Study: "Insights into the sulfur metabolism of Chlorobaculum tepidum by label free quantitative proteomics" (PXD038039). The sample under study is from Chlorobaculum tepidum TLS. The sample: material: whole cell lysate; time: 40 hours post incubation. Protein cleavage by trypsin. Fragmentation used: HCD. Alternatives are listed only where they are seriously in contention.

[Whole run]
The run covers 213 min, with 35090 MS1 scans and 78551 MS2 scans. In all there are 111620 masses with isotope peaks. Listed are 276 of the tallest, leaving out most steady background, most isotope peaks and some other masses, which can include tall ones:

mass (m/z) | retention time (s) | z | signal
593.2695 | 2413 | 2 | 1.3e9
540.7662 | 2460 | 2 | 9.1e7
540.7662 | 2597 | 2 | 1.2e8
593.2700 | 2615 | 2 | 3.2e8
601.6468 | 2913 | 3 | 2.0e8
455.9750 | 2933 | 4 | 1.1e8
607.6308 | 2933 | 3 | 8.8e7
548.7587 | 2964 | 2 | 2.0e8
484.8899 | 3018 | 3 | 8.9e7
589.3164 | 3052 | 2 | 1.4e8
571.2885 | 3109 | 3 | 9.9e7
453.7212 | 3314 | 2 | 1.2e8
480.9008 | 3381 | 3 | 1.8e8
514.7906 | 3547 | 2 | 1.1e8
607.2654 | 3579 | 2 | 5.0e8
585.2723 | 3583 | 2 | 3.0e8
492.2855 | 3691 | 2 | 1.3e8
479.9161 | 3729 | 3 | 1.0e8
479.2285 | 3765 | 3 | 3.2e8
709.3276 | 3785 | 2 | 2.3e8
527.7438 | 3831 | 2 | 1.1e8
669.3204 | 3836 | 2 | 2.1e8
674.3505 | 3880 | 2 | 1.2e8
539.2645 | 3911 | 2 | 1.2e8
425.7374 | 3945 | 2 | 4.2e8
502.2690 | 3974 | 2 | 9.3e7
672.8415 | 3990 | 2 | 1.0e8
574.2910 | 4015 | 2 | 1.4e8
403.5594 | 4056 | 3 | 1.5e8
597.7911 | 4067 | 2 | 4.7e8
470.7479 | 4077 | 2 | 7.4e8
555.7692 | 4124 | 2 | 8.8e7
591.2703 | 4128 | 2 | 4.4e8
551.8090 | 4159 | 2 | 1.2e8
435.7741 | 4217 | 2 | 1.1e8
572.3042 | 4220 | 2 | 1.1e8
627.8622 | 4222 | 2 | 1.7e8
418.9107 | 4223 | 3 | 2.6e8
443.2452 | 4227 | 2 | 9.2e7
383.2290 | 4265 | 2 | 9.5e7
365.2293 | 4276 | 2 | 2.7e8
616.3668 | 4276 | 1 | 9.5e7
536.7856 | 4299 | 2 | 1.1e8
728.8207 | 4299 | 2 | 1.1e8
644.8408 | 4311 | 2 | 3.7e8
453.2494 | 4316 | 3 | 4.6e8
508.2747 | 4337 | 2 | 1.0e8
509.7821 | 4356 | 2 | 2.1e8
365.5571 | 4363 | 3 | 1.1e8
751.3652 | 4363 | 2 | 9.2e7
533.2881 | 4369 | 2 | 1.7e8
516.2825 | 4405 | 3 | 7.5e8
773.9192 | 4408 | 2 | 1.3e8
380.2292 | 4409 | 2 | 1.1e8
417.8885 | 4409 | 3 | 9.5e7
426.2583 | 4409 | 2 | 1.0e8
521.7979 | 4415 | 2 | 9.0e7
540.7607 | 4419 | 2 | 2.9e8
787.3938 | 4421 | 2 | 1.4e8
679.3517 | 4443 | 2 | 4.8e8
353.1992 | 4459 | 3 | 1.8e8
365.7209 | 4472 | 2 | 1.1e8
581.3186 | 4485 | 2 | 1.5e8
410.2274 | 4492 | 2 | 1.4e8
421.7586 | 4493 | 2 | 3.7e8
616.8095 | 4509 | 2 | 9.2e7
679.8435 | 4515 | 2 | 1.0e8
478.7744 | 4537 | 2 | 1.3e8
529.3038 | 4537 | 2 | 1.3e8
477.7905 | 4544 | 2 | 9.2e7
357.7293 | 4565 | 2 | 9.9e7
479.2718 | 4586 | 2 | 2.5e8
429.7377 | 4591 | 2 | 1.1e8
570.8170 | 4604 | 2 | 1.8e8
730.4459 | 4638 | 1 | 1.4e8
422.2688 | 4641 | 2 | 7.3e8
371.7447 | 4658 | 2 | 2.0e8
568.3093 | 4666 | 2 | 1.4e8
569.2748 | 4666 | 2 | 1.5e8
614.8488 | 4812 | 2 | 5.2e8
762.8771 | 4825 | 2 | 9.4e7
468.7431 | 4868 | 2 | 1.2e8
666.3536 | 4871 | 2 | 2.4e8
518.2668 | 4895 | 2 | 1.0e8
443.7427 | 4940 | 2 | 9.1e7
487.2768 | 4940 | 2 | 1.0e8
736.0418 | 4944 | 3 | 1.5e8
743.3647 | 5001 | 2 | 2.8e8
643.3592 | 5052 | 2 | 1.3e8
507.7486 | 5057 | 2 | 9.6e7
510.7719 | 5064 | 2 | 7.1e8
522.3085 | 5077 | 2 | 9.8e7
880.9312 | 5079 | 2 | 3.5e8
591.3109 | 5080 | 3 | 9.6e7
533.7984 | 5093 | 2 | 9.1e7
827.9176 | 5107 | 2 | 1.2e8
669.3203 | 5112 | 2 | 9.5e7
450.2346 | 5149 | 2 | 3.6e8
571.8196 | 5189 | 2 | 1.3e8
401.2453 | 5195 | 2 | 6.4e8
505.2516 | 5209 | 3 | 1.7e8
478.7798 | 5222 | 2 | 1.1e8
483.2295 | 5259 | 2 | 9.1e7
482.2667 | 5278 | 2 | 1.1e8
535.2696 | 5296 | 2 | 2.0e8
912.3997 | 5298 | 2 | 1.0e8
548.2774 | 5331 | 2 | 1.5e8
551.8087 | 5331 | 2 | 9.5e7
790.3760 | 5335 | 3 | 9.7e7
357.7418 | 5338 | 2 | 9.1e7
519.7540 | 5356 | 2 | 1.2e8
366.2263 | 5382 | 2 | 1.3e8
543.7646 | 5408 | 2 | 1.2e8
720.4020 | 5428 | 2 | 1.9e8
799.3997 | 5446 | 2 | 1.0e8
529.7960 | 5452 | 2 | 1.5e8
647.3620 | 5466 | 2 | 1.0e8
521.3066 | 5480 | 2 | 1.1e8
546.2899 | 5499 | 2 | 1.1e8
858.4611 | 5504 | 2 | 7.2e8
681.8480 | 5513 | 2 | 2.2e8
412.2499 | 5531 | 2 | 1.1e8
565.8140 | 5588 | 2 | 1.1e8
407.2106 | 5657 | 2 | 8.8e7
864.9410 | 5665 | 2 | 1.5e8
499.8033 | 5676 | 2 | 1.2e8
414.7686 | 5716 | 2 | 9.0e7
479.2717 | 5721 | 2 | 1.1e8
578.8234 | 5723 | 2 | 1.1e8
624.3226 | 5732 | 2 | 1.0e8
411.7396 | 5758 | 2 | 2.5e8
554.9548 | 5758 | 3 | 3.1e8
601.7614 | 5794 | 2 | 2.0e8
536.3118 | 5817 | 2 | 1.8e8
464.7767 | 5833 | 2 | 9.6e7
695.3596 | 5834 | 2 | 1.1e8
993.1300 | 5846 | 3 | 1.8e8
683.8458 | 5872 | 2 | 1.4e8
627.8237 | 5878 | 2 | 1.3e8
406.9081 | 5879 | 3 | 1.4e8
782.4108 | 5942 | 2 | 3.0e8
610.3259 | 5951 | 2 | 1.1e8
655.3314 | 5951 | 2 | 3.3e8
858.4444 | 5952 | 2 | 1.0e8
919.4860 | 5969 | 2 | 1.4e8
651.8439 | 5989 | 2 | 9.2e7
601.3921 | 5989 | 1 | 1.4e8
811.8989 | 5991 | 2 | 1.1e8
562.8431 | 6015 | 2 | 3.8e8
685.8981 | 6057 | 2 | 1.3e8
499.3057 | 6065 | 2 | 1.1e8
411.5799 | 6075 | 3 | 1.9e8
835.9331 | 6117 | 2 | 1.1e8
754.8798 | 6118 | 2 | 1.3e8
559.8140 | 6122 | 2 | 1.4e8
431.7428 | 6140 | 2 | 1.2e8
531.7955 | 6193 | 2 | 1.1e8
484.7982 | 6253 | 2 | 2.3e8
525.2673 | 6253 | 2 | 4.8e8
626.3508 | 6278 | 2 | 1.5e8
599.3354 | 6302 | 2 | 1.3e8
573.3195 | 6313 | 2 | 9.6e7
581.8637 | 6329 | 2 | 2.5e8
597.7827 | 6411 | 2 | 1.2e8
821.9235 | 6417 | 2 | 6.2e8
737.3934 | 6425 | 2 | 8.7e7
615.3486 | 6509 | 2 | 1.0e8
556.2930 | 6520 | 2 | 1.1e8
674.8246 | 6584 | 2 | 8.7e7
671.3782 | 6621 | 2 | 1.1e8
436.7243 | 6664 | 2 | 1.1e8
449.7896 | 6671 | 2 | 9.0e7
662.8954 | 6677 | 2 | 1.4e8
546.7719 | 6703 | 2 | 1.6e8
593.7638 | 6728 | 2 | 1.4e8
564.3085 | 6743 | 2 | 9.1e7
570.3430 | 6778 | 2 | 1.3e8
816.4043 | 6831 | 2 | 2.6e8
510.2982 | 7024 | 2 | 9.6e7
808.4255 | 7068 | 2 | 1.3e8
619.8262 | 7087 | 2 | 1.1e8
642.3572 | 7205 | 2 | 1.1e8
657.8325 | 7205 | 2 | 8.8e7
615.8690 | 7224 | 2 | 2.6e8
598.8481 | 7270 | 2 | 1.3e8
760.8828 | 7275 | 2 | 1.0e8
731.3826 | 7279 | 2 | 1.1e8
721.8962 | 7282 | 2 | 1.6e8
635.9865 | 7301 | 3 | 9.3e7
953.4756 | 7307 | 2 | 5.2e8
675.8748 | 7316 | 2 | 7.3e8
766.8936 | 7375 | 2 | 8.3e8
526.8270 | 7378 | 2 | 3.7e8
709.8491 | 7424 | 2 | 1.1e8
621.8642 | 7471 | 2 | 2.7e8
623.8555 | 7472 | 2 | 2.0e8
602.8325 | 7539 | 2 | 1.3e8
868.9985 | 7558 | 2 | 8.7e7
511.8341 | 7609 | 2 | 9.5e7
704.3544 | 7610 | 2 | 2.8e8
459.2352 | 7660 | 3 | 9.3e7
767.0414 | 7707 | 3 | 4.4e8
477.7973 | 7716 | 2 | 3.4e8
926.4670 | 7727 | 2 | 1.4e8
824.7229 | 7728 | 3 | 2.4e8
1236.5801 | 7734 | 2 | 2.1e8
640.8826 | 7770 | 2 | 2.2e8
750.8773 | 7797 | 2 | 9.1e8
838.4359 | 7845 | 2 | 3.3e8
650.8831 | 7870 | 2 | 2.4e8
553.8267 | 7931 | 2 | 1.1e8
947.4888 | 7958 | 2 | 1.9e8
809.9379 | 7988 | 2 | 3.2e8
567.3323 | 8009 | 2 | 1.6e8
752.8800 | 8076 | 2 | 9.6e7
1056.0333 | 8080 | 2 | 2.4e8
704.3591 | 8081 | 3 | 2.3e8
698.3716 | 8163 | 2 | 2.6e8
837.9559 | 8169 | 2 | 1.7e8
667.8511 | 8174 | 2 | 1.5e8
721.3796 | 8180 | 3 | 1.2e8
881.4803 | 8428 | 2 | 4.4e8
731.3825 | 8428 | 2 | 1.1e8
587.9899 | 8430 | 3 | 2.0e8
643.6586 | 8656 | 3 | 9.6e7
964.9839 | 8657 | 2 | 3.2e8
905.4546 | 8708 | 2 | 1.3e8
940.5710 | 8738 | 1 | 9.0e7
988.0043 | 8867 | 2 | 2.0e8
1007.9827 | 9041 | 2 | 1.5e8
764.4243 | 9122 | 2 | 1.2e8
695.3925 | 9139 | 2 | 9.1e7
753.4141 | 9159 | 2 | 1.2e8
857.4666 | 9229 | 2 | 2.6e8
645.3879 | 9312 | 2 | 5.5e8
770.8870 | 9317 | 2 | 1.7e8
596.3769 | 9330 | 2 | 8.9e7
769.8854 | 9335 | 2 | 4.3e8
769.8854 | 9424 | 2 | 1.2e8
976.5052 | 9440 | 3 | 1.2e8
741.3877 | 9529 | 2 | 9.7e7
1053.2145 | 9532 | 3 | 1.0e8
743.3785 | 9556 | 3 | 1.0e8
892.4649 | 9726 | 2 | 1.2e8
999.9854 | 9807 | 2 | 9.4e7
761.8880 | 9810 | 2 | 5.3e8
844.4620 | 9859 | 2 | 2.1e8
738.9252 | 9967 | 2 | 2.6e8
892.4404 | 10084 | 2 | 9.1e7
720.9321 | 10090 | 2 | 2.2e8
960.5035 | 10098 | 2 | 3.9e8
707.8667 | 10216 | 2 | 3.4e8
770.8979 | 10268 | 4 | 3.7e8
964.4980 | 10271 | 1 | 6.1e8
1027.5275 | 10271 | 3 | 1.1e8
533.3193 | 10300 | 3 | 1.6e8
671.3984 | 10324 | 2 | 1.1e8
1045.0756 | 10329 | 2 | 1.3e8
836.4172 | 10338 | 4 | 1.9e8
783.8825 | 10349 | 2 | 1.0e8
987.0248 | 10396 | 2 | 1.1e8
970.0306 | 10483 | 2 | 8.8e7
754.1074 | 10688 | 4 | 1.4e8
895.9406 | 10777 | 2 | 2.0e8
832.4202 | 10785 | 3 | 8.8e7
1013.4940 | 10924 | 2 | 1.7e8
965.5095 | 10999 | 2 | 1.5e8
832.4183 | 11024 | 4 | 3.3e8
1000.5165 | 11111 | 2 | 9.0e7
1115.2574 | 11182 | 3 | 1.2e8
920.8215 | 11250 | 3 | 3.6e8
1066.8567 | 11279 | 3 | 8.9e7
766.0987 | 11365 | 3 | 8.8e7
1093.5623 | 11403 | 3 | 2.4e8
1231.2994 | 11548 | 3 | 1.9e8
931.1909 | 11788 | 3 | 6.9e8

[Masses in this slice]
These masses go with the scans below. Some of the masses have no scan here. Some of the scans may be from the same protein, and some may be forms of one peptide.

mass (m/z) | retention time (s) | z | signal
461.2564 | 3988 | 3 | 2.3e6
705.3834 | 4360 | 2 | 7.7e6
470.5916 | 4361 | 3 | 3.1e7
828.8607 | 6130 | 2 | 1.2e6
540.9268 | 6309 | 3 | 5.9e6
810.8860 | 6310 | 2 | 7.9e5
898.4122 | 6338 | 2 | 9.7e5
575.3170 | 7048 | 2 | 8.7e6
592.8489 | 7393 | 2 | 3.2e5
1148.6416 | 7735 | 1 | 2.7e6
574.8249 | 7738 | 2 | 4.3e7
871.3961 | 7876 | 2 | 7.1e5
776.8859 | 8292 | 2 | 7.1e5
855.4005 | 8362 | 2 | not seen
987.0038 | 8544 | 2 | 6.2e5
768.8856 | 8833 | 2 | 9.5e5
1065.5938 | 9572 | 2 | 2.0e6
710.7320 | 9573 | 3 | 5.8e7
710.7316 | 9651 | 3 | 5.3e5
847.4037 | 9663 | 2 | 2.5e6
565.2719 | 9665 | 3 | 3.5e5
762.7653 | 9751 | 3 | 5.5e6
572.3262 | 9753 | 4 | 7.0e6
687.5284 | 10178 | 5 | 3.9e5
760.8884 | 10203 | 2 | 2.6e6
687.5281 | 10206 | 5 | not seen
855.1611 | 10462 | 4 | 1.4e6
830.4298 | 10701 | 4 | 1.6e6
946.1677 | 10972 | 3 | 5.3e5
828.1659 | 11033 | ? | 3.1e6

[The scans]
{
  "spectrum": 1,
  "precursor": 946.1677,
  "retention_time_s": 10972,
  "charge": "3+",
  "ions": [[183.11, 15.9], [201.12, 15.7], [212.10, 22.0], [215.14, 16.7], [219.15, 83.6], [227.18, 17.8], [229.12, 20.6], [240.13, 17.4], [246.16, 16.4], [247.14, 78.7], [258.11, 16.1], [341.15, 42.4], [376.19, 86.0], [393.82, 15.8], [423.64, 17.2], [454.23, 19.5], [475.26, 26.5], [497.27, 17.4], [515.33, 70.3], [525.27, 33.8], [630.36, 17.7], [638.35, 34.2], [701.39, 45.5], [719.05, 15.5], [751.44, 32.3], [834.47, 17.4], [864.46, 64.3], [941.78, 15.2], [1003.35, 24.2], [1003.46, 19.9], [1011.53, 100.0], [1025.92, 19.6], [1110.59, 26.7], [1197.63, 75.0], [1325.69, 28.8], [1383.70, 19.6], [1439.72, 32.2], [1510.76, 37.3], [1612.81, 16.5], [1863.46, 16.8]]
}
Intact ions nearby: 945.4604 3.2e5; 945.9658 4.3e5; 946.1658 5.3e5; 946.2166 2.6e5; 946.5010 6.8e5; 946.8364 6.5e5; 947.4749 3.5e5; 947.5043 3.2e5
Fragment ions:
mz,ion
246.16,y2 +AR
515.33,y5 +AVV
630.36,y6 +D
701.39,y7 +A
864.46,y8 +Y
1011.53,y9 +F
1110.59,y10 +V
1197.63,y11 +S
1325.69,y13 +GA
1439.72,y15 +GG
1510.76,y16 +A
247.14,b2 +FV
376.19,b3 +E
475.26,b4 +V
219.15,a2
201.12,internal-VE-CO
212.10,internal-PGG
215.14,internal-LT
227.18,internal-LL
229.12,internal-VE
258.11,internal-ADA
341.15,internal-PGGE
454.23,internal-PGGEI
525.27,internal-PGGEIA
Assignment: FVEVPGGEIALLTAGGGASVFYADAVVAR
Match confidence: 99%
Protein: Citrate lyase, subunit1 (CT1089, Q8KDG1)

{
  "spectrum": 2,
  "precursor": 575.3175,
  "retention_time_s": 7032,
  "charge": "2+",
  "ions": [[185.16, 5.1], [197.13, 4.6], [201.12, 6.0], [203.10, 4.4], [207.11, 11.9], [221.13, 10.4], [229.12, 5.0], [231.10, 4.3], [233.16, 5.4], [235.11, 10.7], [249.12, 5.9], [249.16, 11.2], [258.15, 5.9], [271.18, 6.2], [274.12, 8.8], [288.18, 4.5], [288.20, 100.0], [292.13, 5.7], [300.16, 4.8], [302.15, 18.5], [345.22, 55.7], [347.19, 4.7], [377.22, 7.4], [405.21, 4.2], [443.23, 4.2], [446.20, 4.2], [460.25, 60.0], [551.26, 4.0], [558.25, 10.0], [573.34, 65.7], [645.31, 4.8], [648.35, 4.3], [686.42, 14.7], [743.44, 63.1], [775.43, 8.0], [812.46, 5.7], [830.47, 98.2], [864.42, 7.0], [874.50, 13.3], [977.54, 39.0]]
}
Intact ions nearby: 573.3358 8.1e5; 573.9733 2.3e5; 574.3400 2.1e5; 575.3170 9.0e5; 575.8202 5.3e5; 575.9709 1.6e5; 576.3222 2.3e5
Fragment ions:
mz,ion
288.20,y2 +LR
345.22,y3 +G
460.25,y4 +N[Deamidated]
573.34,y5 +I
686.42,y6 +I
743.44,y7 +G
830.47,y8 +S
977.54,y9 +F
271.18,y2-NH3
443.23,y4-NH3
812.46,y8-H2O
302.15,b3-H2O
446.20,b5-H2O
201.12,internal-IN[Deamidated]-CO
207.11,internal-FS-CO
221.13,internal-TF-CO
229.12,internal-IN[Deamidated]
235.11,internal-FS
249.12,internal-TF
258.15,internal-SGI
274.12,internal-FSG-H2O
292.13,internal-FSG
405.21,internal-FSGI
Assignment: ATFSGIIN[Deamidated]GLR
Match confidence: 99%
Protein: Citrate lyase, subunit1 (CT1089, Q8KDG1)

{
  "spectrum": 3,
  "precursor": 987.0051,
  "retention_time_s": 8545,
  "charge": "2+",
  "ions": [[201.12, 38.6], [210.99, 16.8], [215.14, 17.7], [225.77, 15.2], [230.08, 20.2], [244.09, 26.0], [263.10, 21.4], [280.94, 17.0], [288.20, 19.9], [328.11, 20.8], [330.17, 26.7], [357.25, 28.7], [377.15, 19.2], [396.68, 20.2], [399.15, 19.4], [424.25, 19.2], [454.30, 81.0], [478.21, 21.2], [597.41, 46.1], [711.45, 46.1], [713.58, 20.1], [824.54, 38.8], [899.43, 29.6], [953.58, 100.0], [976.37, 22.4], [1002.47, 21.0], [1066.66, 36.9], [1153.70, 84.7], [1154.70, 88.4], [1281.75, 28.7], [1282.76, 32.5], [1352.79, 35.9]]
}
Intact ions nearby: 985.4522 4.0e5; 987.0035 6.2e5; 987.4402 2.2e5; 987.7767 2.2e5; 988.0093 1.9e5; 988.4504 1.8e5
Fragment ions:
mz,ion
288.20,y2 +IR
597.41,y5 +PLV
711.45,y6 +N
824.54,y7 +I
953.58,y8 +E
1066.66,y9 +I
1153.70,y10 +S
1281.75,y11 +Q
1352.79,y12 +A
263.10,b2 +FD
377.15,b3 +N
201.12,internal-SI
230.08,internal-DN
244.09,internal-NE
330.17,internal-SIE
424.25,internal-NPLV
1154.70,y10 13C
1282.76,y11 13C
Assignment: FDNEDAQSIEINPLVIR
Match confidence: 99%
Protein: Citrate lyase, subunit1 (CT1089, Q8KDG1)

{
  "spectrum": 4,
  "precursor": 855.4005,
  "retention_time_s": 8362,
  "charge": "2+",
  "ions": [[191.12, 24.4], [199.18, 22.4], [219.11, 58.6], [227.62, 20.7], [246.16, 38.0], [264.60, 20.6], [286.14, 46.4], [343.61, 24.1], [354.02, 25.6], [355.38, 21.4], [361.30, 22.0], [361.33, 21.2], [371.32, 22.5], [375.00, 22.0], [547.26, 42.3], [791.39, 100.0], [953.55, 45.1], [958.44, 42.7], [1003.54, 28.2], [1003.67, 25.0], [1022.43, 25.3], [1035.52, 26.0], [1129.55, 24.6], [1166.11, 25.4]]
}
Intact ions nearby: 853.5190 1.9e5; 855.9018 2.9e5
Fragment ions:
mz,ion
246.16,y2 +AR
547.26,y4 +WD
1022.43,y8
219.11,b2 +FA
958.44,y8-CH4SO
191.12,a2
286.14,internal-DAV
Assignment: FAALDAVM[Oxidation]NVDWDAR
Match confidence: 90%
Protein: Citrate lyase, subunit1 (CT1089, Q8KDG1)

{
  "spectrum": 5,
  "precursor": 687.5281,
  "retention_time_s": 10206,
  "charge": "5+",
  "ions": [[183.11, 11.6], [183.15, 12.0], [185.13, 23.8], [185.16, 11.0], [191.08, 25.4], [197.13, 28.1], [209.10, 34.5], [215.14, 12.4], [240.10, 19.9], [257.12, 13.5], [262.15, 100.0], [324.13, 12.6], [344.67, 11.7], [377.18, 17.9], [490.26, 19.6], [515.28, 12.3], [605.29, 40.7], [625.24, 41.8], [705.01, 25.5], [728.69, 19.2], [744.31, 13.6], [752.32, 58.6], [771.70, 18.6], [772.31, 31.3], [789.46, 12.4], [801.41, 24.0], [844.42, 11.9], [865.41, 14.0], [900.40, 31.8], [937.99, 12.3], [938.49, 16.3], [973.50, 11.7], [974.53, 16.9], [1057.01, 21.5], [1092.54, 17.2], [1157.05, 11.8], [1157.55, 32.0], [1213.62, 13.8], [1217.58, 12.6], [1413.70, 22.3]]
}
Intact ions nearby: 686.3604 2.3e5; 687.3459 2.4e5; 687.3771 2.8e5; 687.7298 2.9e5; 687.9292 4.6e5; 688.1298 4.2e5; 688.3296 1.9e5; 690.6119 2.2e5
Fragment ions:
mz,ion
262.15,y2 +SR
377.18,y3 +D
490.26,y4 +I
605.29,y5 +D
752.32,y6 +M[Oxidation]
865.41,y7 +I
209.10,b2 +HA
324.13,b3 +D
625.24,b5 +WD
772.31,b6 +F
900.40,b7 +K
1057.01,b18^2+
705.01,b18^3+
1092.54,b19^2+ +A
728.69,b19^3+
1157.05,b20^2+ +E
771.70,b20^3+
801.41,y7-CH4SO
744.31,a6
197.13,internal-PV
257.12,internal-QQ
1157.55,b20^2+ 13C
Assignment: HADWDFKPVSEIGRPFTEAEQQIM[Oxidation]DIDSR
Match confidence: 99%
Protein: Citrate lyase, subunit1 (CT1089, Q8KDG1)

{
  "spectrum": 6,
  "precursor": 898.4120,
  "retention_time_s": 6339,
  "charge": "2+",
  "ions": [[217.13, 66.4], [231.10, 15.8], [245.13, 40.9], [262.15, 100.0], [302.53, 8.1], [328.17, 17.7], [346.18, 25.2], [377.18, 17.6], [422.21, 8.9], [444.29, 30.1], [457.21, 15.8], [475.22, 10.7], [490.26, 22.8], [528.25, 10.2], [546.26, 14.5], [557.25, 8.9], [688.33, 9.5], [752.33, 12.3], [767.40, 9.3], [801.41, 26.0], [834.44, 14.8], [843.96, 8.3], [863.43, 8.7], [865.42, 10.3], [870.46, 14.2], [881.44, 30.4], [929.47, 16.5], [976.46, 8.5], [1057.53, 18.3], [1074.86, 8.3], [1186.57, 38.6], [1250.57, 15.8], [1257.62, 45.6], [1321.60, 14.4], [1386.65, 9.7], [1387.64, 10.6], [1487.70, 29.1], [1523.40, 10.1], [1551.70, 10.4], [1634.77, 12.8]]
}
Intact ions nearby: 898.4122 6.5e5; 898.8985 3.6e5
Compared with scan 5, this peptide measures about 1637.79 Da lighter. Recurring here: scan 5's y2, y3, y4, y6 and y7.
Fragment ions:
mz,ion
262.15,y2 +SR
377.18,y3 +D
490.26,y4 +I
752.33,y6 +M[Oxidation]D
865.42,y7 +I
1250.57,y10 +EQQ
1321.60,y11 +A
1551.70,y13 +TE
245.13,b2 +PF
346.18,b3 +T
475.22,b4 +E
546.26,b5 +A
688.33,y6-CH4SO
801.41,y7-CH4SO
929.47,y8-CH4SO
1057.53,y9-CH4SO
1186.57,y10-CH4SO
1257.62,y11-CH4SO
1386.65,y12-CH4SO
1487.70,y13-CH4SO
1634.77,y14-CH4SO
328.17,b3-H2O
457.21,b4-H2O
528.25,b5-H2O
217.13,a2
231.10,internal-TE
Assignment: PFTEAEQQIM[Oxidation]DIDSR
Match confidence: 99%
Protein: Citrate lyase, subunit1 (CT1089, Q8KDG1)

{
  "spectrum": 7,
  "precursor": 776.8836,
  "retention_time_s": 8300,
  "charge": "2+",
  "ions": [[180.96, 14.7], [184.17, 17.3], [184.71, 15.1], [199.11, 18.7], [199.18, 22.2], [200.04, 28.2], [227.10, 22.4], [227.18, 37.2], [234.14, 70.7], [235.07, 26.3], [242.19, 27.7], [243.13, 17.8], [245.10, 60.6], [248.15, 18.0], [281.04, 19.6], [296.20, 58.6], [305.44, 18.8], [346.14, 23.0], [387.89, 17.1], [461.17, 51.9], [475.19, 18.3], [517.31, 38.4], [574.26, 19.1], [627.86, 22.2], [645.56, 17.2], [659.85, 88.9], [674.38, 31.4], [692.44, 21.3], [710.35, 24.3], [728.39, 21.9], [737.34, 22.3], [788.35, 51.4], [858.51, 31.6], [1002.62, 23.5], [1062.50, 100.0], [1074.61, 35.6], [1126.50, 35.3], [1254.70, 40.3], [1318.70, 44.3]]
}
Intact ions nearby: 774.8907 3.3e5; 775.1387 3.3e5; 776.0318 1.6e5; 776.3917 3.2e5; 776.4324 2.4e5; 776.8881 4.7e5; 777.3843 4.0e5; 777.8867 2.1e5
Fragment ions:
mz,ion
234.14,y2 +KS
1074.61,y10
1318.70,y12 +PM[Oxidation]
659.85,y12^2+
235.07,b2 +SM[Oxidation]
1254.70,y12-CH4SO
627.86,y12-CH4SO^2+
346.14,internal-PM[Oxidation]T
461.17,internal-PM[Oxidation]TD
Assignment: SM[Oxidation]PM[Oxidation]TDIVDLALKS
Match confidence: 60%
Lower-ranked matches: none of these [40%]
Protein: Citrate lyase, subunit1 (CT1089, Q8KDG1), if the peptide is right

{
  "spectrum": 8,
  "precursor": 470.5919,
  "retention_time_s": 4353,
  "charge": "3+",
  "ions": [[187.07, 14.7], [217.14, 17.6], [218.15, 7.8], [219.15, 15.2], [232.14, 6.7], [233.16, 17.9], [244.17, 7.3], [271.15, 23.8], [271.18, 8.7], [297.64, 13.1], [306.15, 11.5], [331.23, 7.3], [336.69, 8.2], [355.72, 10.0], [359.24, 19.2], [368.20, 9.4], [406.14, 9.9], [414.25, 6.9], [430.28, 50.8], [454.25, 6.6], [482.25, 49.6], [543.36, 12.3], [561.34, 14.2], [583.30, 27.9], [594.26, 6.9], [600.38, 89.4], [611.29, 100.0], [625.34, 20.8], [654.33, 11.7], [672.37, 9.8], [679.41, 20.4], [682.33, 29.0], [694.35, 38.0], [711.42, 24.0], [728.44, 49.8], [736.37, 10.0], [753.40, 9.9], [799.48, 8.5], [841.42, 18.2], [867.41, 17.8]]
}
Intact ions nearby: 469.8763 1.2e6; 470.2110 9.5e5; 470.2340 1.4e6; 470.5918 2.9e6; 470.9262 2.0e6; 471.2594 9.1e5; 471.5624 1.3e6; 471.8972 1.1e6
Fragment ions:
mz,ion
359.24,y3 +AIR
430.28,y4 +A
543.36,y5 +L
600.38,y6 +G
728.44,y7 +Q
799.48,y8 +A
271.15,b3 +RGG
482.25,b5 +PN
611.29,b6 +E
306.15,b6^2+
682.33,b7 +A
867.41,b9 +QG
271.18,y2-NH3
711.42,y7-NH3
594.26,b6-NH3
297.64,b6-NH3^2+
454.25,a5
583.30,a6
654.33,a7
Assignment: RGGPNEAQGLAAIR
Match confidence: 99%
Protein: Citrate lyase, subunit1 (CT1089, Q8KDG1)

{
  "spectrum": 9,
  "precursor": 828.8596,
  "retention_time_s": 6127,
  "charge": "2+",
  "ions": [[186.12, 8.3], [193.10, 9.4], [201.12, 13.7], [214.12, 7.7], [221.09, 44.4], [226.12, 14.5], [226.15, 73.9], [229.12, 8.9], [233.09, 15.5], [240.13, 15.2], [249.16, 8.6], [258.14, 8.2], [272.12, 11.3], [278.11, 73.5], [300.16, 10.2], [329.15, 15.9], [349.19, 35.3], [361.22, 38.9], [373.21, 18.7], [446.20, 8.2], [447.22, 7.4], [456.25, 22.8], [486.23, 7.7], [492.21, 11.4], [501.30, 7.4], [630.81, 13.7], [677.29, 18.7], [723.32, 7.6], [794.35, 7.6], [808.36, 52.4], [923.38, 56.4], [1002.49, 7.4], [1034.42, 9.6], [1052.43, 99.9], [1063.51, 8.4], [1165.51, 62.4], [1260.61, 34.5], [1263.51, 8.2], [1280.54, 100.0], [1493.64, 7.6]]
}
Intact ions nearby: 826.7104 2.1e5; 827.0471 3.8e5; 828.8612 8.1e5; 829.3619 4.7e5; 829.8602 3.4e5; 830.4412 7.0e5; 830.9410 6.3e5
Fragment ions:
mz,ion
361.22,y3 +SVR
808.36,y6 +NW[Dioxidation]D
923.38,y7 +D
1052.43,y8 +E
1165.51,y9 +I
1280.54,y10 +D
1493.64,y13 +GGV
221.09,b2 +YG
278.11,b3 +G
492.21,b5 +VD
677.29,y5-NH3
1034.42,y8-H2O
1263.51,y10-NH3
193.10,a2
201.12,internal-DI-CO
214.12,internal-GGV
229.12,internal-DI
272.12,internal-GVD
329.15,internal-GGVD
Assignment: YGGVDIEDNW[Dioxidation]DSVR
Match confidence: 85%
Lower-ranked matches: none of these [15%]
Protein: Citrate lyase, subunit1 (CT1089, Q8KDG1)

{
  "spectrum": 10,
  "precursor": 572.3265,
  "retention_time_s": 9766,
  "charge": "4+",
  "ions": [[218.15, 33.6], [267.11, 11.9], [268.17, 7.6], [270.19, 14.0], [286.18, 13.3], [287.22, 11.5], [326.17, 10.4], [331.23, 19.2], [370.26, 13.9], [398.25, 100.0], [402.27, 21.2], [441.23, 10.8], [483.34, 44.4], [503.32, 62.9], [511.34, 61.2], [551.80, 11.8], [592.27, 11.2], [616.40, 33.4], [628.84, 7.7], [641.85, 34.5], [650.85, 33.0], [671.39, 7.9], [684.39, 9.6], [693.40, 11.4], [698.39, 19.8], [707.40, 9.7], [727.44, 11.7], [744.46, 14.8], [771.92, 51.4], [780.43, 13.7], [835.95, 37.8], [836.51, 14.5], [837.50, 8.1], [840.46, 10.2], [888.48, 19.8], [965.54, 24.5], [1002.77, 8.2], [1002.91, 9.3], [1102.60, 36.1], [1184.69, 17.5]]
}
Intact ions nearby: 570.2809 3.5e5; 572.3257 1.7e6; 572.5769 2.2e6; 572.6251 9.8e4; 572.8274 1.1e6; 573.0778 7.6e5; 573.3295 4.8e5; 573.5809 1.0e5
Fragment ions:
mz,ion
218.15,y2 +AK
331.23,y3 +L
402.27,y4 +A
503.32,y5 +T
616.40,y6 +L
744.46,y7 +Q
1184.69,y11
888.48,y16^2+
270.19,b2 +RI
398.25,b3 +Q
511.34,b4 +I
836.51,b7 +PLD
965.54,b8 +E
1102.60,b9 +H
551.80,b9^2+
650.85,b11^2+ +PT
707.40,b12^2+ +I
771.92,b13^2+ +E
835.95,b14^2+ +Q
727.44,y7-NH3
641.85,b11-H2O^2+
698.39,b12-H2O^2+
370.26,a3
483.34,a4
267.11,internal-EH
268.17,internal-LTA-H2O
286.18,internal-LTA
326.17,internal-PLD
441.23,internal-PTIE
592.27,internal-PLDEH
Assignment: RIQIPLDEHPTIEQLTALAK
Match confidence: 99%
Protein: Citrate lyase, subunit1 (CT1089, Q8KDG1)

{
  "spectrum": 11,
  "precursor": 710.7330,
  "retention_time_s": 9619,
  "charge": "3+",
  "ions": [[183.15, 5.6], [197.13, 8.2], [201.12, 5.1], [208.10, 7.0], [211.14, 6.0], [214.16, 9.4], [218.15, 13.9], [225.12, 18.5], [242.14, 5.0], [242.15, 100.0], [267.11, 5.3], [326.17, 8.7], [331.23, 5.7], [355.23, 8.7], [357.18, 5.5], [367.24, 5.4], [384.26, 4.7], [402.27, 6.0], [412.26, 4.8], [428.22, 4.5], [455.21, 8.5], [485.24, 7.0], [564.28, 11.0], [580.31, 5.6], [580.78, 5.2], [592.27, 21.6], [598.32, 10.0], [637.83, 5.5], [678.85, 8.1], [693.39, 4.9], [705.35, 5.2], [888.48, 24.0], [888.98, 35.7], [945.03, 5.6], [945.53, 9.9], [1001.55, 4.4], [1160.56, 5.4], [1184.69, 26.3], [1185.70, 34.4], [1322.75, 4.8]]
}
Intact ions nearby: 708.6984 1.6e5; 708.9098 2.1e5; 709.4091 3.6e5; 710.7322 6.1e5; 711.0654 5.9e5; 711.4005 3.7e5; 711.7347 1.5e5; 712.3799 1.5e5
Against scan 10, this peptide measures about 156.10 Da lighter. Recurring here: scan 10's y2, y3, y4, y11 and y16^2+. Moved by the same mass: that scan's b3 to 242.15 (b2 here), b4 to 355.23 (b3 here).
Fragment ions:
mz,ion
218.15,y2 +AK
331.23,y3 +L
402.27,y4 +A
1184.69,y11
888.48,y16^2+
945.03,y17^2+ +I
242.15,b2 +IQ
355.23,b3 +I
201.12,y2-NH3
384.26,y4-H2O
225.12,b2-NH3
214.16,a2
183.15,internal-IP-CO
211.14,internal-IP
267.11,internal-EH
326.17,internal-PLD
455.21,internal-PLDE
592.27,internal-PLDEH
888.98,y16^2+ 13C
945.53,y17^2+ 13C
1185.70,y11 13C
Assignment: IQIPLDEHPTIEQLTALAK
Match confidence: 90%
Protein: Citrate lyase, subunit1 (CT1089, Q8KDG1)

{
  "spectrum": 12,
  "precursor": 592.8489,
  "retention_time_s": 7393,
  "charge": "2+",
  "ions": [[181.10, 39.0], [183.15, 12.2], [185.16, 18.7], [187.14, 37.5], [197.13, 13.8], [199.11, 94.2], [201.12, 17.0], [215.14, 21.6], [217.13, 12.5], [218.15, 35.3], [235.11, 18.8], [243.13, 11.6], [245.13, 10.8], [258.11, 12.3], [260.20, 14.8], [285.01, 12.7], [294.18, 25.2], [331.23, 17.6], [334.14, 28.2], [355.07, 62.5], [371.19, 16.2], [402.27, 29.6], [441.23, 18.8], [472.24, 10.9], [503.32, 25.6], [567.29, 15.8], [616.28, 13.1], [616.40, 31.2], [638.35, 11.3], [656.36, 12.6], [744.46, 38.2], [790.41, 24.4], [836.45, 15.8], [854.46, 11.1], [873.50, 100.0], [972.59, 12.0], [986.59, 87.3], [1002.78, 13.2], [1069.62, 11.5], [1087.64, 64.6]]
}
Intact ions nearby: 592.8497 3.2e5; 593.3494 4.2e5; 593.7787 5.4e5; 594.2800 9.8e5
Compared with scan 11, this peptide measures about 945.49 Da lighter. Recurring here: scan 11's y2, y3 and y4.
Fragment ions:
mz,ion
218.15,y2 +AK
331.23,y3 +L
402.27,y4 +A
503.32,y5 +T
616.40,y6 +L
744.46,y7 +Q
873.50,y8 +E
986.59,y9 +I
1087.64,y10 +T
199.11,b2 +PT
441.23,b4 +IE
854.46,b8
201.12,y2-NH3
1069.62,y10-H2O
181.10,b2-H2O
294.18,b3-H2O
836.45,b8-H2O
187.14,internal-TI-CO
197.13,internal-TI-H2O
215.14,internal-TI
243.13,internal-IE
258.11,internal-EQ
371.19,internal-IEQ
472.24,internal-TIEQ
Assignment: PTIEQLTALAK
Match confidence: 99%
Protein: Citrate lyase, subunit1 (CT1089, Q8KDG1)

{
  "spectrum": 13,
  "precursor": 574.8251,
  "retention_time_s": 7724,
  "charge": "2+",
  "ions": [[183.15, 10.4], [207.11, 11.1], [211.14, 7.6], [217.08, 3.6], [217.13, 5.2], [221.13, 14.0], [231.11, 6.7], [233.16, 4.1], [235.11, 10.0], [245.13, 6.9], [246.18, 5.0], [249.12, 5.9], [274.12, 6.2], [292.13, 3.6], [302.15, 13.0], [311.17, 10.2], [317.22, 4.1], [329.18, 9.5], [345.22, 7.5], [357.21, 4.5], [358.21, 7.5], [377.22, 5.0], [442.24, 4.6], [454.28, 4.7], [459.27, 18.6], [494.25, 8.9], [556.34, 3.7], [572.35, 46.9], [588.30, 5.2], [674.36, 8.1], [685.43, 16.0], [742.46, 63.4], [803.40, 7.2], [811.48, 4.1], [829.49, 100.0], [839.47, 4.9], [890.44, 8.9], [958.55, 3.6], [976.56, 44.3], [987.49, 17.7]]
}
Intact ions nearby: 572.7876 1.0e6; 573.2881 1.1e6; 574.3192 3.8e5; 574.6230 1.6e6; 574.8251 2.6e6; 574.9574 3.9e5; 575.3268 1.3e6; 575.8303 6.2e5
Relative to scan 2, the neutral mass is about 0.98 Da lighter. Shared peaks include scan 2's y3. Shifted by that mass: scan 2's y4 to 459.27, y5 to 572.35, y6 to 685.43, y7 to 742.46, y8 to 829.49.
Fragment ions:
mz,ion
345.22,y3 +GLR
459.27,y4 +N
572.35,y5 +I
685.43,y6 +I
742.46,y7 +G
829.49,y8 +S
976.56,y9 +F
442.24,y4-NH3
811.48,y8-H2O
958.55,y9-H2O
302.15,b3-H2O
207.11,internal-FS-CO
221.13,internal-TF-CO
231.11,internal-TF-H2O
235.11,internal-FS
249.12,internal-TF
274.12,internal-FSG-H2O
292.13,internal-FSG
Assignment: ATFSGIINGLR
Match confidence: 99%
Protein: Citrate lyase, subunit1 (CT1089, Q8KDG1)
Likely also present: FPLFTEPSEGYHGLK (3+), giving b2 245.13, y3 317.22, b3 358.21, y4 454.28, y6 674.36, y7 803.40, y8 890.44, y9 987.49

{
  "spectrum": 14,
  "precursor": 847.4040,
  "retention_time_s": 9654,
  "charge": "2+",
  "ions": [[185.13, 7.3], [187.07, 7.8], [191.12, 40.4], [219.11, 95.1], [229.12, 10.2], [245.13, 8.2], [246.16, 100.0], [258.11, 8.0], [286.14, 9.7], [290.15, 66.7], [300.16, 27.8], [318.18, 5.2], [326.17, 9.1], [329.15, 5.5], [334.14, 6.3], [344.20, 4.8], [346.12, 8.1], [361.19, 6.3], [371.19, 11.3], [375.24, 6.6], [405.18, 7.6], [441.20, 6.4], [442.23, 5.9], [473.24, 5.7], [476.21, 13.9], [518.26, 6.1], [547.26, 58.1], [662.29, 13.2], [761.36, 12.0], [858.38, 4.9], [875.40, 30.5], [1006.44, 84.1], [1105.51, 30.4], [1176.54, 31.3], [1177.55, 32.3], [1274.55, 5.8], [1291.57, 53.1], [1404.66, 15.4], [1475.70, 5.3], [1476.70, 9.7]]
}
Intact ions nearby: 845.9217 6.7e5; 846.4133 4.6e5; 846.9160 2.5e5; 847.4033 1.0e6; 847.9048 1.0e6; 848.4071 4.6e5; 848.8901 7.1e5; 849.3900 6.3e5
Against scan 4, this peptide measures about 15.99 Da lighter. The peaks in common include scan 4's b2, y2 and y4. Moved by the same mass: scan 4's y8 to 1006.44.
Fragment ions:
mz,ion
246.16,y2 +AR
361.19,y3 +D
547.26,y4 +W
662.29,y5 +D
761.36,y6 +V
875.40,y7 +N
1006.44,y8 +M
1105.51,y9 +V
1176.54,y10 +A
1291.57,y11 +D
1404.66,y12 +L
1475.70,y13 +A
219.11,b2 +FA
290.15,b3 +A
518.26,b5 +LD
858.38,y7-NH3
1274.55,y11-NH3
191.12,a2
185.13,internal-AL
187.07,internal-DA
229.12,internal-LD
286.14,internal-DAV
300.16,internal-ALD
329.15,internal-NVD
371.19,internal-AALD
1177.55,y10 13C
Assignment: FAALDAVMNVDWDAR
Match confidence: 99%
Protein: Citrate lyase, subunit1 (CT1089, Q8KDG1)

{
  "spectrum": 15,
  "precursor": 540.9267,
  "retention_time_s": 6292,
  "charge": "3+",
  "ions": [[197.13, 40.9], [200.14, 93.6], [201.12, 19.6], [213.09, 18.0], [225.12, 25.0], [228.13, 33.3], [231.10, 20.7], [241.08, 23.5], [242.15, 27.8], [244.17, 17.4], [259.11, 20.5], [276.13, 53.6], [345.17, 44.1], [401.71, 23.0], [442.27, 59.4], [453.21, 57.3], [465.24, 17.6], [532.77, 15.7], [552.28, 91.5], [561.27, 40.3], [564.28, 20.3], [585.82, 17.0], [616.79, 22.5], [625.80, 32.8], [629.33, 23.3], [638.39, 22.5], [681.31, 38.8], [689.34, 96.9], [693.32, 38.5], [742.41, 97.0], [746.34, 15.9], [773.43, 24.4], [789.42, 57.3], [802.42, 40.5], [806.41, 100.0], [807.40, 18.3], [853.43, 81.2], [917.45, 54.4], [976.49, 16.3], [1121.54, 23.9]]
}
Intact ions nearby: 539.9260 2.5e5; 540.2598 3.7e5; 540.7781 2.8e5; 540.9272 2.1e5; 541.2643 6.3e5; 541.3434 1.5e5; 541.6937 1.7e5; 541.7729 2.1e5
Fragment ions:
mz,ion
453.21,y3 +YDR
552.28,y4 +V
689.34,y5 +H
345.17,y5^2+
802.42,y6 +I
401.71,y6^2+
917.45,y7 +D
532.77,y8^2+ +F
1121.54,y9 +G
561.27,y9^2+
625.80,y10^2+ +E
242.15,b2 +LQ
616.79,y10-H2O^2+
681.31,y11-H2O^2+
225.12,b2-NH3
465.24,internal-DIHV
Assignment: LQEEGFDIHVYDR
Match confidence: 99%
Protein: Citrate lyase, subunit1 (CT1089, Q8KDG1)

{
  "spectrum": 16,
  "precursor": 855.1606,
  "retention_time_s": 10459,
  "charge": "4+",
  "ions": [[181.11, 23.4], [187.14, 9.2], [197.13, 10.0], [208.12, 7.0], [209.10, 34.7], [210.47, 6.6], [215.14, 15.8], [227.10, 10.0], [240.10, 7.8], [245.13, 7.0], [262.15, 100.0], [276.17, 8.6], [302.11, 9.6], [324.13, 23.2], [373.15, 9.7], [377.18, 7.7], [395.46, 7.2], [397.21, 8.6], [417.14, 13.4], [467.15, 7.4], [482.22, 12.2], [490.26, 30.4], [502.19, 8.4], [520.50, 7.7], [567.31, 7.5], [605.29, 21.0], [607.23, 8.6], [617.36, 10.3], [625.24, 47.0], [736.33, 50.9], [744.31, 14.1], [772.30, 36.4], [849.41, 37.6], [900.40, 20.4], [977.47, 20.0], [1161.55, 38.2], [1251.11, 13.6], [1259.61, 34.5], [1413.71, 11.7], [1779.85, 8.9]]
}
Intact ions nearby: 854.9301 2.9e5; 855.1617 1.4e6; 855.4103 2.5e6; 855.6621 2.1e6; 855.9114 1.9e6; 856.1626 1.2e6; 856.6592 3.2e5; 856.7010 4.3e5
Relative to scan 5, this peptide measures about 15.99 Da lighter. Recurring here: that scan's b3, b5, b6, b7, y2, y3, y4 and y5. Shifted by that mass: scan 5's y6 to 736.33, y7 to 849.41.
Fragment ions:
mz,ion
262.15,y2 +SR
377.18,y3 +D
490.26,y4 +I
605.29,y5 +D
736.33,y6 +M
849.41,y7 +I
977.47,y8 +Q
1161.55,y20^2+
1259.61,y22^2+ +PV
209.10,b2 +HA
324.13,b3 +D
625.24,b5 +WD
772.30,b6 +F
900.40,b7 +K
245.13,y2-NH3
1251.11,y22-NH3^2+
607.23,b5-H2O
181.11,a2
744.31,a6
197.13,internal-PV
276.17,internal-FK
302.11,internal-DW
373.15,internal-ADW
417.14,internal-DWD
Assignment: HADWDFKPVSEIGRPFTEAEQQIMDIDSR
Match confidence: 99%
Protein: Citrate lyase, subunit1 (CT1089, Q8KDG1)

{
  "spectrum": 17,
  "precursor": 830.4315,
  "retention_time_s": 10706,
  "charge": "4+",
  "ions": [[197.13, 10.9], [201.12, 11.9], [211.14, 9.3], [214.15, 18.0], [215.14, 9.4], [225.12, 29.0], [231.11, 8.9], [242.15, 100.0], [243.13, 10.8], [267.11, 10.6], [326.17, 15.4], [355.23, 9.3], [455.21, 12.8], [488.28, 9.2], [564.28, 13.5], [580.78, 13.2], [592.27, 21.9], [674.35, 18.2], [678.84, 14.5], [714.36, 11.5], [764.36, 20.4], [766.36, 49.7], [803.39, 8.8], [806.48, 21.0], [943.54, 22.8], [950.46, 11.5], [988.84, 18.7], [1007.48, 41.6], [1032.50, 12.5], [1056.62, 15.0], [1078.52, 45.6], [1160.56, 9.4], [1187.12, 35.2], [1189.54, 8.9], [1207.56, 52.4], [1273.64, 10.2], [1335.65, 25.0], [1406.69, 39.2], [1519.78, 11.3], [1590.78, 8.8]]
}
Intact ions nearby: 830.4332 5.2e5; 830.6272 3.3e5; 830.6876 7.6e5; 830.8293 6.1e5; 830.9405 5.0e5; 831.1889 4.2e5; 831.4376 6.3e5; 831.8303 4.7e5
Compared with scan 11, this peptide measures about 1188.52 Da heavier. Shared peaks include that scan's b2 and b3. Shifted by that mass: that scan's y2 to 1406.69 (y13 here), y3 to 1519.78 (y14 here).
Fragment ions:
mz,ion
488.28,y4
674.35,y6 +GE
803.39,y7 +E
950.46,y8 +F
1007.48,y9 +G
1078.52,y10 +A
1207.56,y11 +E
1335.65,y12 +K
1406.69,y13 +A
1519.78,y14 +L
1187.12,y22^2+
988.84,y27^3+
242.15,b2 +IQ
355.23,b3 +I
1189.54,y11-H2O
225.12,b2-NH3
214.15,a2
197.13,internal-TI-H2O
211.14,internal-IP
215.14,internal-TI
243.13,internal-IE
267.11,internal-EH
326.17,internal-PLD
455.21,internal-PLDE
592.27,internal-PLDEH
Assignment: IQIPLDEHPTIEQLTALAKEAGFEGEIAER
Match confidence: 90%
Protein: Citrate lyase, subunit1 (CT1089, Q8KDG1)
Likely also present: TAQFDLENLHNNTELGIHAASVGGSWQTVIHGFAGLTLK (5+), giving y8 806.48, y9 943.54, b9 1032.50, y10 1056.62

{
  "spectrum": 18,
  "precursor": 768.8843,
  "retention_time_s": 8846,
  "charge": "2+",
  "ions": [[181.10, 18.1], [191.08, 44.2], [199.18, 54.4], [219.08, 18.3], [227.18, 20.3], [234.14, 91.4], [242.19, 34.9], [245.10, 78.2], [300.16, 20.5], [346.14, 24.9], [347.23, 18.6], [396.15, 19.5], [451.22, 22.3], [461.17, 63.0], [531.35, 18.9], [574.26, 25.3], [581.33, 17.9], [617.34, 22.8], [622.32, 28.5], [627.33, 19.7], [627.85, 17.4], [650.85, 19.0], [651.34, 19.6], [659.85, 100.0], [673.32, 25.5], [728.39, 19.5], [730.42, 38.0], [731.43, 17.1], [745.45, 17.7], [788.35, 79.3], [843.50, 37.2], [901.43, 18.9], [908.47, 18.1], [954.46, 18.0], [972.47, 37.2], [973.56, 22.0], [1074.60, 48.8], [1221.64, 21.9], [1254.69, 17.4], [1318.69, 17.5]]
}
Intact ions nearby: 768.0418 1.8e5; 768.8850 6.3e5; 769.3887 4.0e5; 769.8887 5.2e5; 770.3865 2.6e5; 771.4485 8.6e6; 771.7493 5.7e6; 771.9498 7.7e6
Fragment ions:
mz,ion
234.14,y2 +KS
347.23,y3 +L
531.35,y5 +LA
745.45,y7 +VD
973.56,y9 +DI
1074.60,y10 +T
1221.64,y11 +M[Oxidation]
1318.69,y12 +P
659.85,y12^2+
219.08,b2 +SM
1254.69,y12-CH4SO
627.85,y12-CH4SO^2+
650.85,y12-H2O^2+
651.34,y12-NH3^2+
191.08,a2
300.16,internal-DLA
346.14,internal-PM[Oxidation]T
461.17,internal-PM[Oxidation]TD
574.26,internal-PM[Oxidation]TDI
673.32,internal-PM[Oxidation]TDIV
Assignment: SMPM[Oxidation]TDIVDLALKS
Match confidence: 99%
Protein: Citrate lyase, subunit1 (CT1089, Q8KDG1)

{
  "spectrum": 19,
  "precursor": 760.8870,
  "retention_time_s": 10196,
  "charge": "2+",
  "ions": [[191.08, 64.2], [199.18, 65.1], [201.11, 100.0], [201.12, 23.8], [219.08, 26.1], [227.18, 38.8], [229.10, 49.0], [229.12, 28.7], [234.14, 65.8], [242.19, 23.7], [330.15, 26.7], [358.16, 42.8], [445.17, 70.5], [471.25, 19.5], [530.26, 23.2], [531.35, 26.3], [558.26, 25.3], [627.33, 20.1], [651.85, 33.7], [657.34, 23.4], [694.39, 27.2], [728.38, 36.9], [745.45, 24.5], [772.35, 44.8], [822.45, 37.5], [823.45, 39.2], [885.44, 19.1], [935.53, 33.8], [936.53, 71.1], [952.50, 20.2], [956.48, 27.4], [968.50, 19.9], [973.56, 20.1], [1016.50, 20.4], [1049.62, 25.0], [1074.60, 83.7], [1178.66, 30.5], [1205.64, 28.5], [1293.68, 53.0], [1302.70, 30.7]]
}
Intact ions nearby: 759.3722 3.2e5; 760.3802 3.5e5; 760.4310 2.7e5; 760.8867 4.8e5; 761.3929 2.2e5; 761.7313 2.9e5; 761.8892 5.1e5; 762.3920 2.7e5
Against scan 18, the neutral mass is about 15.99 Da lighter. Shared peaks include scan 18's b2, y2, y5, y7, y9 and y10. Moved by the same mass, divided by the ion's charge: scan 18's y11 to 1205.64, y12 to 1302.70, y12^2+ to 651.85.
Fragment ions:
mz,ion
234.14,y2 +KS
531.35,y5 +LAL
745.45,y7 +VD
973.56,y9 +DI
1074.60,y10 +T
1205.64,y11 +M
1302.70,y12 +P
651.85,y12^2+
219.08,b2 +SM
191.08,a2
330.15,internal-PMT
445.17,internal-PMTD
558.26,internal-PMTDI
Assignment: SMPMTDIVDLALKS
Match confidence: 99%
Protein: Citrate lyase, subunit1 (CT1089, Q8KDG1)
Likely also present: ILDELLQTGLFTR (2+), giving b2 227.18, b4 471.25, y6 694.39, y7 822.45, y8 935.53

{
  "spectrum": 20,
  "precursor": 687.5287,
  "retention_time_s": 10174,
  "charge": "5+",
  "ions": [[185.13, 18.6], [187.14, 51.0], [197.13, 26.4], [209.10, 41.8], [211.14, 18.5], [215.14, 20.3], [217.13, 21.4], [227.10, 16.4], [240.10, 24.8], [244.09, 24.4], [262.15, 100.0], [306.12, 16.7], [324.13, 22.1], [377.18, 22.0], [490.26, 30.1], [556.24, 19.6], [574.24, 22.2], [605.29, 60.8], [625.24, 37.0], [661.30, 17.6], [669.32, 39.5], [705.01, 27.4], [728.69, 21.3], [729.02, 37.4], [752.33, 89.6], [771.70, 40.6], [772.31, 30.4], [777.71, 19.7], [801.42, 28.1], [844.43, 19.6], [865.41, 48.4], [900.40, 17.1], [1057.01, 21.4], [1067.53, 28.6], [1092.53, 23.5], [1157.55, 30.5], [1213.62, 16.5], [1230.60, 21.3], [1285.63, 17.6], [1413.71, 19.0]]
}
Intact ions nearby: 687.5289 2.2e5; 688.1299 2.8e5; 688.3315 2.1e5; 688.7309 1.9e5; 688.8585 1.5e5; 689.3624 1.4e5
Same precursor as scan 5. Shared peaks include scan 5's b19^3+, b20^3+, y2, y3, y4, y5, y6 and y7.
Fragment ions:
mz,ion
262.15,y2 +SR
377.18,y3 +D
490.26,y4 +I
605.29,y5 +D
752.33,y6 +M[Oxidation]
865.41,y7 +I
661.30,y11^2+
209.10,b2 +HA
324.13,b3 +D
625.24,b5 +WD
772.31,b6 +F
900.40,b7 +K
1057.01,b18^2+
705.01,b18^3+
1092.53,b19^2+ +A
728.69,b19^3+
771.70,b20^3+ +E
306.12,b3-H2O
197.13,internal-PV
729.02,b19^3+ 13C
Assignment: HADWDFKPVSEIGRPFTEAEQQIM[Oxidation]DIDSR
Match confidence: 99%
Protein: Citrate lyase, subunit1 (CT1089, Q8KDG1)

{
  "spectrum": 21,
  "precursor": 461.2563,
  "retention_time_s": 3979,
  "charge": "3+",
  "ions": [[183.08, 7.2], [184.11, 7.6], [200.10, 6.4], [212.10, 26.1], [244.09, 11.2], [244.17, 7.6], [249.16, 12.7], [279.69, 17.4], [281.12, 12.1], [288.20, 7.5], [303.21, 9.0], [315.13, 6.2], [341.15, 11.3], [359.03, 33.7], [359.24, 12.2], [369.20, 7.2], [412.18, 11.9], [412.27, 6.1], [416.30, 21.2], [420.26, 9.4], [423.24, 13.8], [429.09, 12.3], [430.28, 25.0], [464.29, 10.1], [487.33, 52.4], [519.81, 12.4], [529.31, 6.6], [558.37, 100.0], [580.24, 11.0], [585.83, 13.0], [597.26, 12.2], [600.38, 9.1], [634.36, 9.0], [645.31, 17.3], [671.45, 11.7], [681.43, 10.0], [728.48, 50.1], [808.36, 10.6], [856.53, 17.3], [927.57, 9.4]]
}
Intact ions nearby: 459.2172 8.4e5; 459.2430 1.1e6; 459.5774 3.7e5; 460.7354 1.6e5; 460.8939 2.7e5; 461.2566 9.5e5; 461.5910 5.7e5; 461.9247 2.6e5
Fragment ions:
mz,ion
303.21,y2 +RK
416.30,y3 +I
487.33,y4 +A
244.17,y4^2+
558.37,y5 +A
279.69,y5^2+
671.45,y6 +L
728.48,y7 +G
856.53,y8 +Q
927.57,y9 +A
464.29,y9^2+
585.83,y11^2+ +NE
634.36,y12^2+ +P
423.24,y12^3+
212.10,b3 +GGP
420.26,y8-NH3^2+
519.81,y10-H2O^2+
184.11,a3
200.10,internal-AQ
244.09,internal-NE
315.13,internal-NEA
341.15,internal-PNE
412.18,internal-PNEA
412.27,internal-AAIR
597.26,internal-PNEAQG
Assignment: GGPNEAQGLAAIRK
Match confidence: 99%
Protein: Citrate lyase, subunit1 (CT1089, Q8KDG1)

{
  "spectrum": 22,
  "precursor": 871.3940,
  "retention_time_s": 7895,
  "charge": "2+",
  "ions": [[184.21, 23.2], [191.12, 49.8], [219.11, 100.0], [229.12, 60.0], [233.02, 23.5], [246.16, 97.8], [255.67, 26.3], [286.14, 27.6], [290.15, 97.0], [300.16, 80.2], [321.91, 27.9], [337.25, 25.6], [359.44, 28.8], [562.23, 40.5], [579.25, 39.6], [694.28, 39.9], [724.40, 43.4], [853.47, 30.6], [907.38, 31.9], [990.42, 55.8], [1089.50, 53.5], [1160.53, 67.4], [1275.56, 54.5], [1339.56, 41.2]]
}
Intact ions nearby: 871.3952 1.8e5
Compared with scan 4, the neutral mass is about 31.99 Da heavier. The peaks in common include that scan's b2 and y2. Moved by the same mass: scan 4's y4 to 579.25.
Fragment ions:
mz,ion
246.16,y2 +AR
579.25,y4 +W[Dioxidation]D
694.28,y5 +D
907.38,y7 +NV
1339.56,y11
219.11,b2 +FA
290.15,b3 +A
562.23,y4-NH3
990.42,y8-CH4SO
1089.50,y9-CH4SO
1160.53,y10-CH4SO
1275.56,y11-CH4SO
191.12,a2
229.12,internal-LD
286.14,internal-DAV
300.16,internal-ALD
Assignment: FAALDAVM[Oxidation]NVDW[Dioxidation]DAR
Match confidence: 90%
Protein: Citrate lyase, subunit1 (CT1089, Q8KDG1)

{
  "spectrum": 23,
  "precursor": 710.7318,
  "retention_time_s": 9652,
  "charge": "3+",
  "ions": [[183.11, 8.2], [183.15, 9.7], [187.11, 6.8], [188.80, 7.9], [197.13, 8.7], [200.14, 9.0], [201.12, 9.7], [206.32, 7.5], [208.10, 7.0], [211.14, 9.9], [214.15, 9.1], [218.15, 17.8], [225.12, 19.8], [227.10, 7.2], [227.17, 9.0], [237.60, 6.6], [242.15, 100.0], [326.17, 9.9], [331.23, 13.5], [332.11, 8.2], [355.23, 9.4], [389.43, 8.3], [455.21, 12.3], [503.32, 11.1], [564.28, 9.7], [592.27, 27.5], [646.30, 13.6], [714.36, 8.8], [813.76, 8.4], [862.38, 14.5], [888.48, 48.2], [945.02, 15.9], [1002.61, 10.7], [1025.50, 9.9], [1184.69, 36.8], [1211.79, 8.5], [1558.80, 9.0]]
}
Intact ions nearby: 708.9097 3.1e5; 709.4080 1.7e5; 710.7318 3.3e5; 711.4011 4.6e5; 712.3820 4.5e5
Same precursor as scan 11. Shared peaks include scan 11's b2, b3, y2, y3, y11, y16^2+ and y17^2+.
Fragment ions:
mz,ion
218.15,y2 +AK
331.23,y3 +L
503.32,y5 +TA
1184.69,y11
888.48,y16^2+
945.02,y17^2+ +I
242.15,b2 +IQ
355.23,b3 +I
200.14,y2-H2O
201.12,y2-NH3
225.12,b2-NH3
214.15,a2
183.15,internal-IP-CO
211.14,internal-IP
326.17,internal-PLD
455.21,internal-PLDE
592.27,internal-PLDEH
Assignment: IQIPLDEHPTIEQLTALAK
Match confidence: 90%
Protein: Citrate lyase, subunit1 (CT1089, Q8KDG1)

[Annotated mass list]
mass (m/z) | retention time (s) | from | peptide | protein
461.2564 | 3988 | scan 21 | GGPNEAQGLAAIRK | Citrate lyase, subunit1 (Q8KDG1)
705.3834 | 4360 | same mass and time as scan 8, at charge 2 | RGGPNEAQGLAAIR | Citrate lyase, subunit1 (Q8KDG1)
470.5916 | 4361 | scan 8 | RGGPNEAQGLAAIR | Citrate lyase, subunit1 (Q8KDG1)
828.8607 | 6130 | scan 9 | YGGVDIEDNW[Dioxidation]DSVR | Citrate lyase, subunit1 (Q8KDG1)
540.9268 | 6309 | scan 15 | LQEEGFDIHVYDR | Citrate lyase, subunit1 (Q8KDG1)
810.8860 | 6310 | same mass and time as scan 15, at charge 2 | LQEEGFDIHVYDR | Citrate lyase, subunit1 (Q8KDG1)
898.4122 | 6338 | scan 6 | PFTEAEQQIM[Oxidation]DIDSR | Citrate lyase, subunit1 (Q8KDG1)
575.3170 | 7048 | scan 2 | ATFSGIIN[Deamidated]GLR | Citrate lyase, subunit1 (Q8KDG1)
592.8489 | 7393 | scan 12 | PTIEQLTALAK | Citrate lyase, subunit1 (Q8KDG1)
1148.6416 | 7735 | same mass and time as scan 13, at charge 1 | ATFSGIINGLR | Citrate lyase, subunit1 (Q8KDG1)
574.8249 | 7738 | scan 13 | ATFSGIINGLR | Citrate lyase, subunit1 (Q8KDG1)
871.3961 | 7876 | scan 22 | FAALDAVM[Oxidation]NVDW[Dioxidation]DAR | Citrate lyase, subunit1 (Q8KDG1)
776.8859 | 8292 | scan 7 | SM[Oxidation]PM[Oxidation]TDIVDLALKS (uncertain) | Citrate lyase, subunit1 (Q8KDG1), if the peptide is right
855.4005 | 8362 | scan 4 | FAALDAVM[Oxidation]NVDWDAR | Citrate lyase, subunit1 (Q8KDG1)
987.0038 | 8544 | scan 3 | FDNEDAQSIEINPLVIR | Citrate lyase, subunit1 (Q8KDG1)
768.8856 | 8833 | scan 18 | SMPM[Oxidation]TDIVDLALKS | Citrate lyase, subunit1 (Q8KDG1)
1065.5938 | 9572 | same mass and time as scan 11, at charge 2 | IQIPLDEHPTIEQLTALAK | Citrate lyase, subunit1 (Q8KDG1)
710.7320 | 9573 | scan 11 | IQIPLDEHPTIEQLTALAK | Citrate lyase, subunit1 (Q8KDG1)
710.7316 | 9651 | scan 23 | IQIPLDEHPTIEQLTALAK | Citrate lyase, subunit1 (Q8KDG1)
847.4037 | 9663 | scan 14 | FAALDAVMNVDWDAR | Citrate lyase, subunit1 (Q8KDG1)
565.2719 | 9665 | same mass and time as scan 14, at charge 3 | FAALDAVMNVDWDAR | Citrate lyase, subunit1 (Q8KDG1)
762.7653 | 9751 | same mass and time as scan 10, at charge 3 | RIQIPLDEHPTIEQLTALAK | Citrate lyase, subunit1 (Q8KDG1)
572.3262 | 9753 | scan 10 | RIQIPLDEHPTIEQLTALAK | Citrate lyase, subunit1 (Q8KDG1)
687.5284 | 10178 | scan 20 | HADWDFKPVSEIGRPFTEAEQQIM[Oxidation]DIDSR | Citrate lyase, subunit1 (Q8KDG1)
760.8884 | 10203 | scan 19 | SMPMTDIVDLALKS | Citrate lyase, subunit1 (Q8KDG1)
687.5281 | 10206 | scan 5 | HADWDFKPVSEIGRPFTEAEQQIM[Oxidation]DIDSR | Citrate lyase, subunit1 (Q8KDG1)
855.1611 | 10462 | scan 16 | HADWDFKPVSEIGRPFTEAEQQIMDIDSR | Citrate lyase, subunit1 (Q8KDG1)
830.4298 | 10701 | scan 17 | IQIPLDEHPTIEQLTALAKEAGFEGEIAER | Citrate lyase, subunit1 (Q8KDG1)
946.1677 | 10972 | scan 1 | FVEVPGGEIALLTAGGGASVFYADAVVAR | Citrate lyase, subunit1 (Q8KDG1)
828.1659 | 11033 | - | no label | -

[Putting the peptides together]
- Scans 1, 2, 3, 4, 5, 6, 8, 9, 10, 11, 12, 13, 14, 15, 16, 17, 18, 19, 20, 21, 22 and 23: 15 peptides of Citrate lyase, subunit1 (CT1089, Q8KDG1). These scans cover residues 123-167, 179-195, 201-215, 218-246, 253-281, 330-340 and 357-398 of its 398 residues. Scan 7 may belong here too.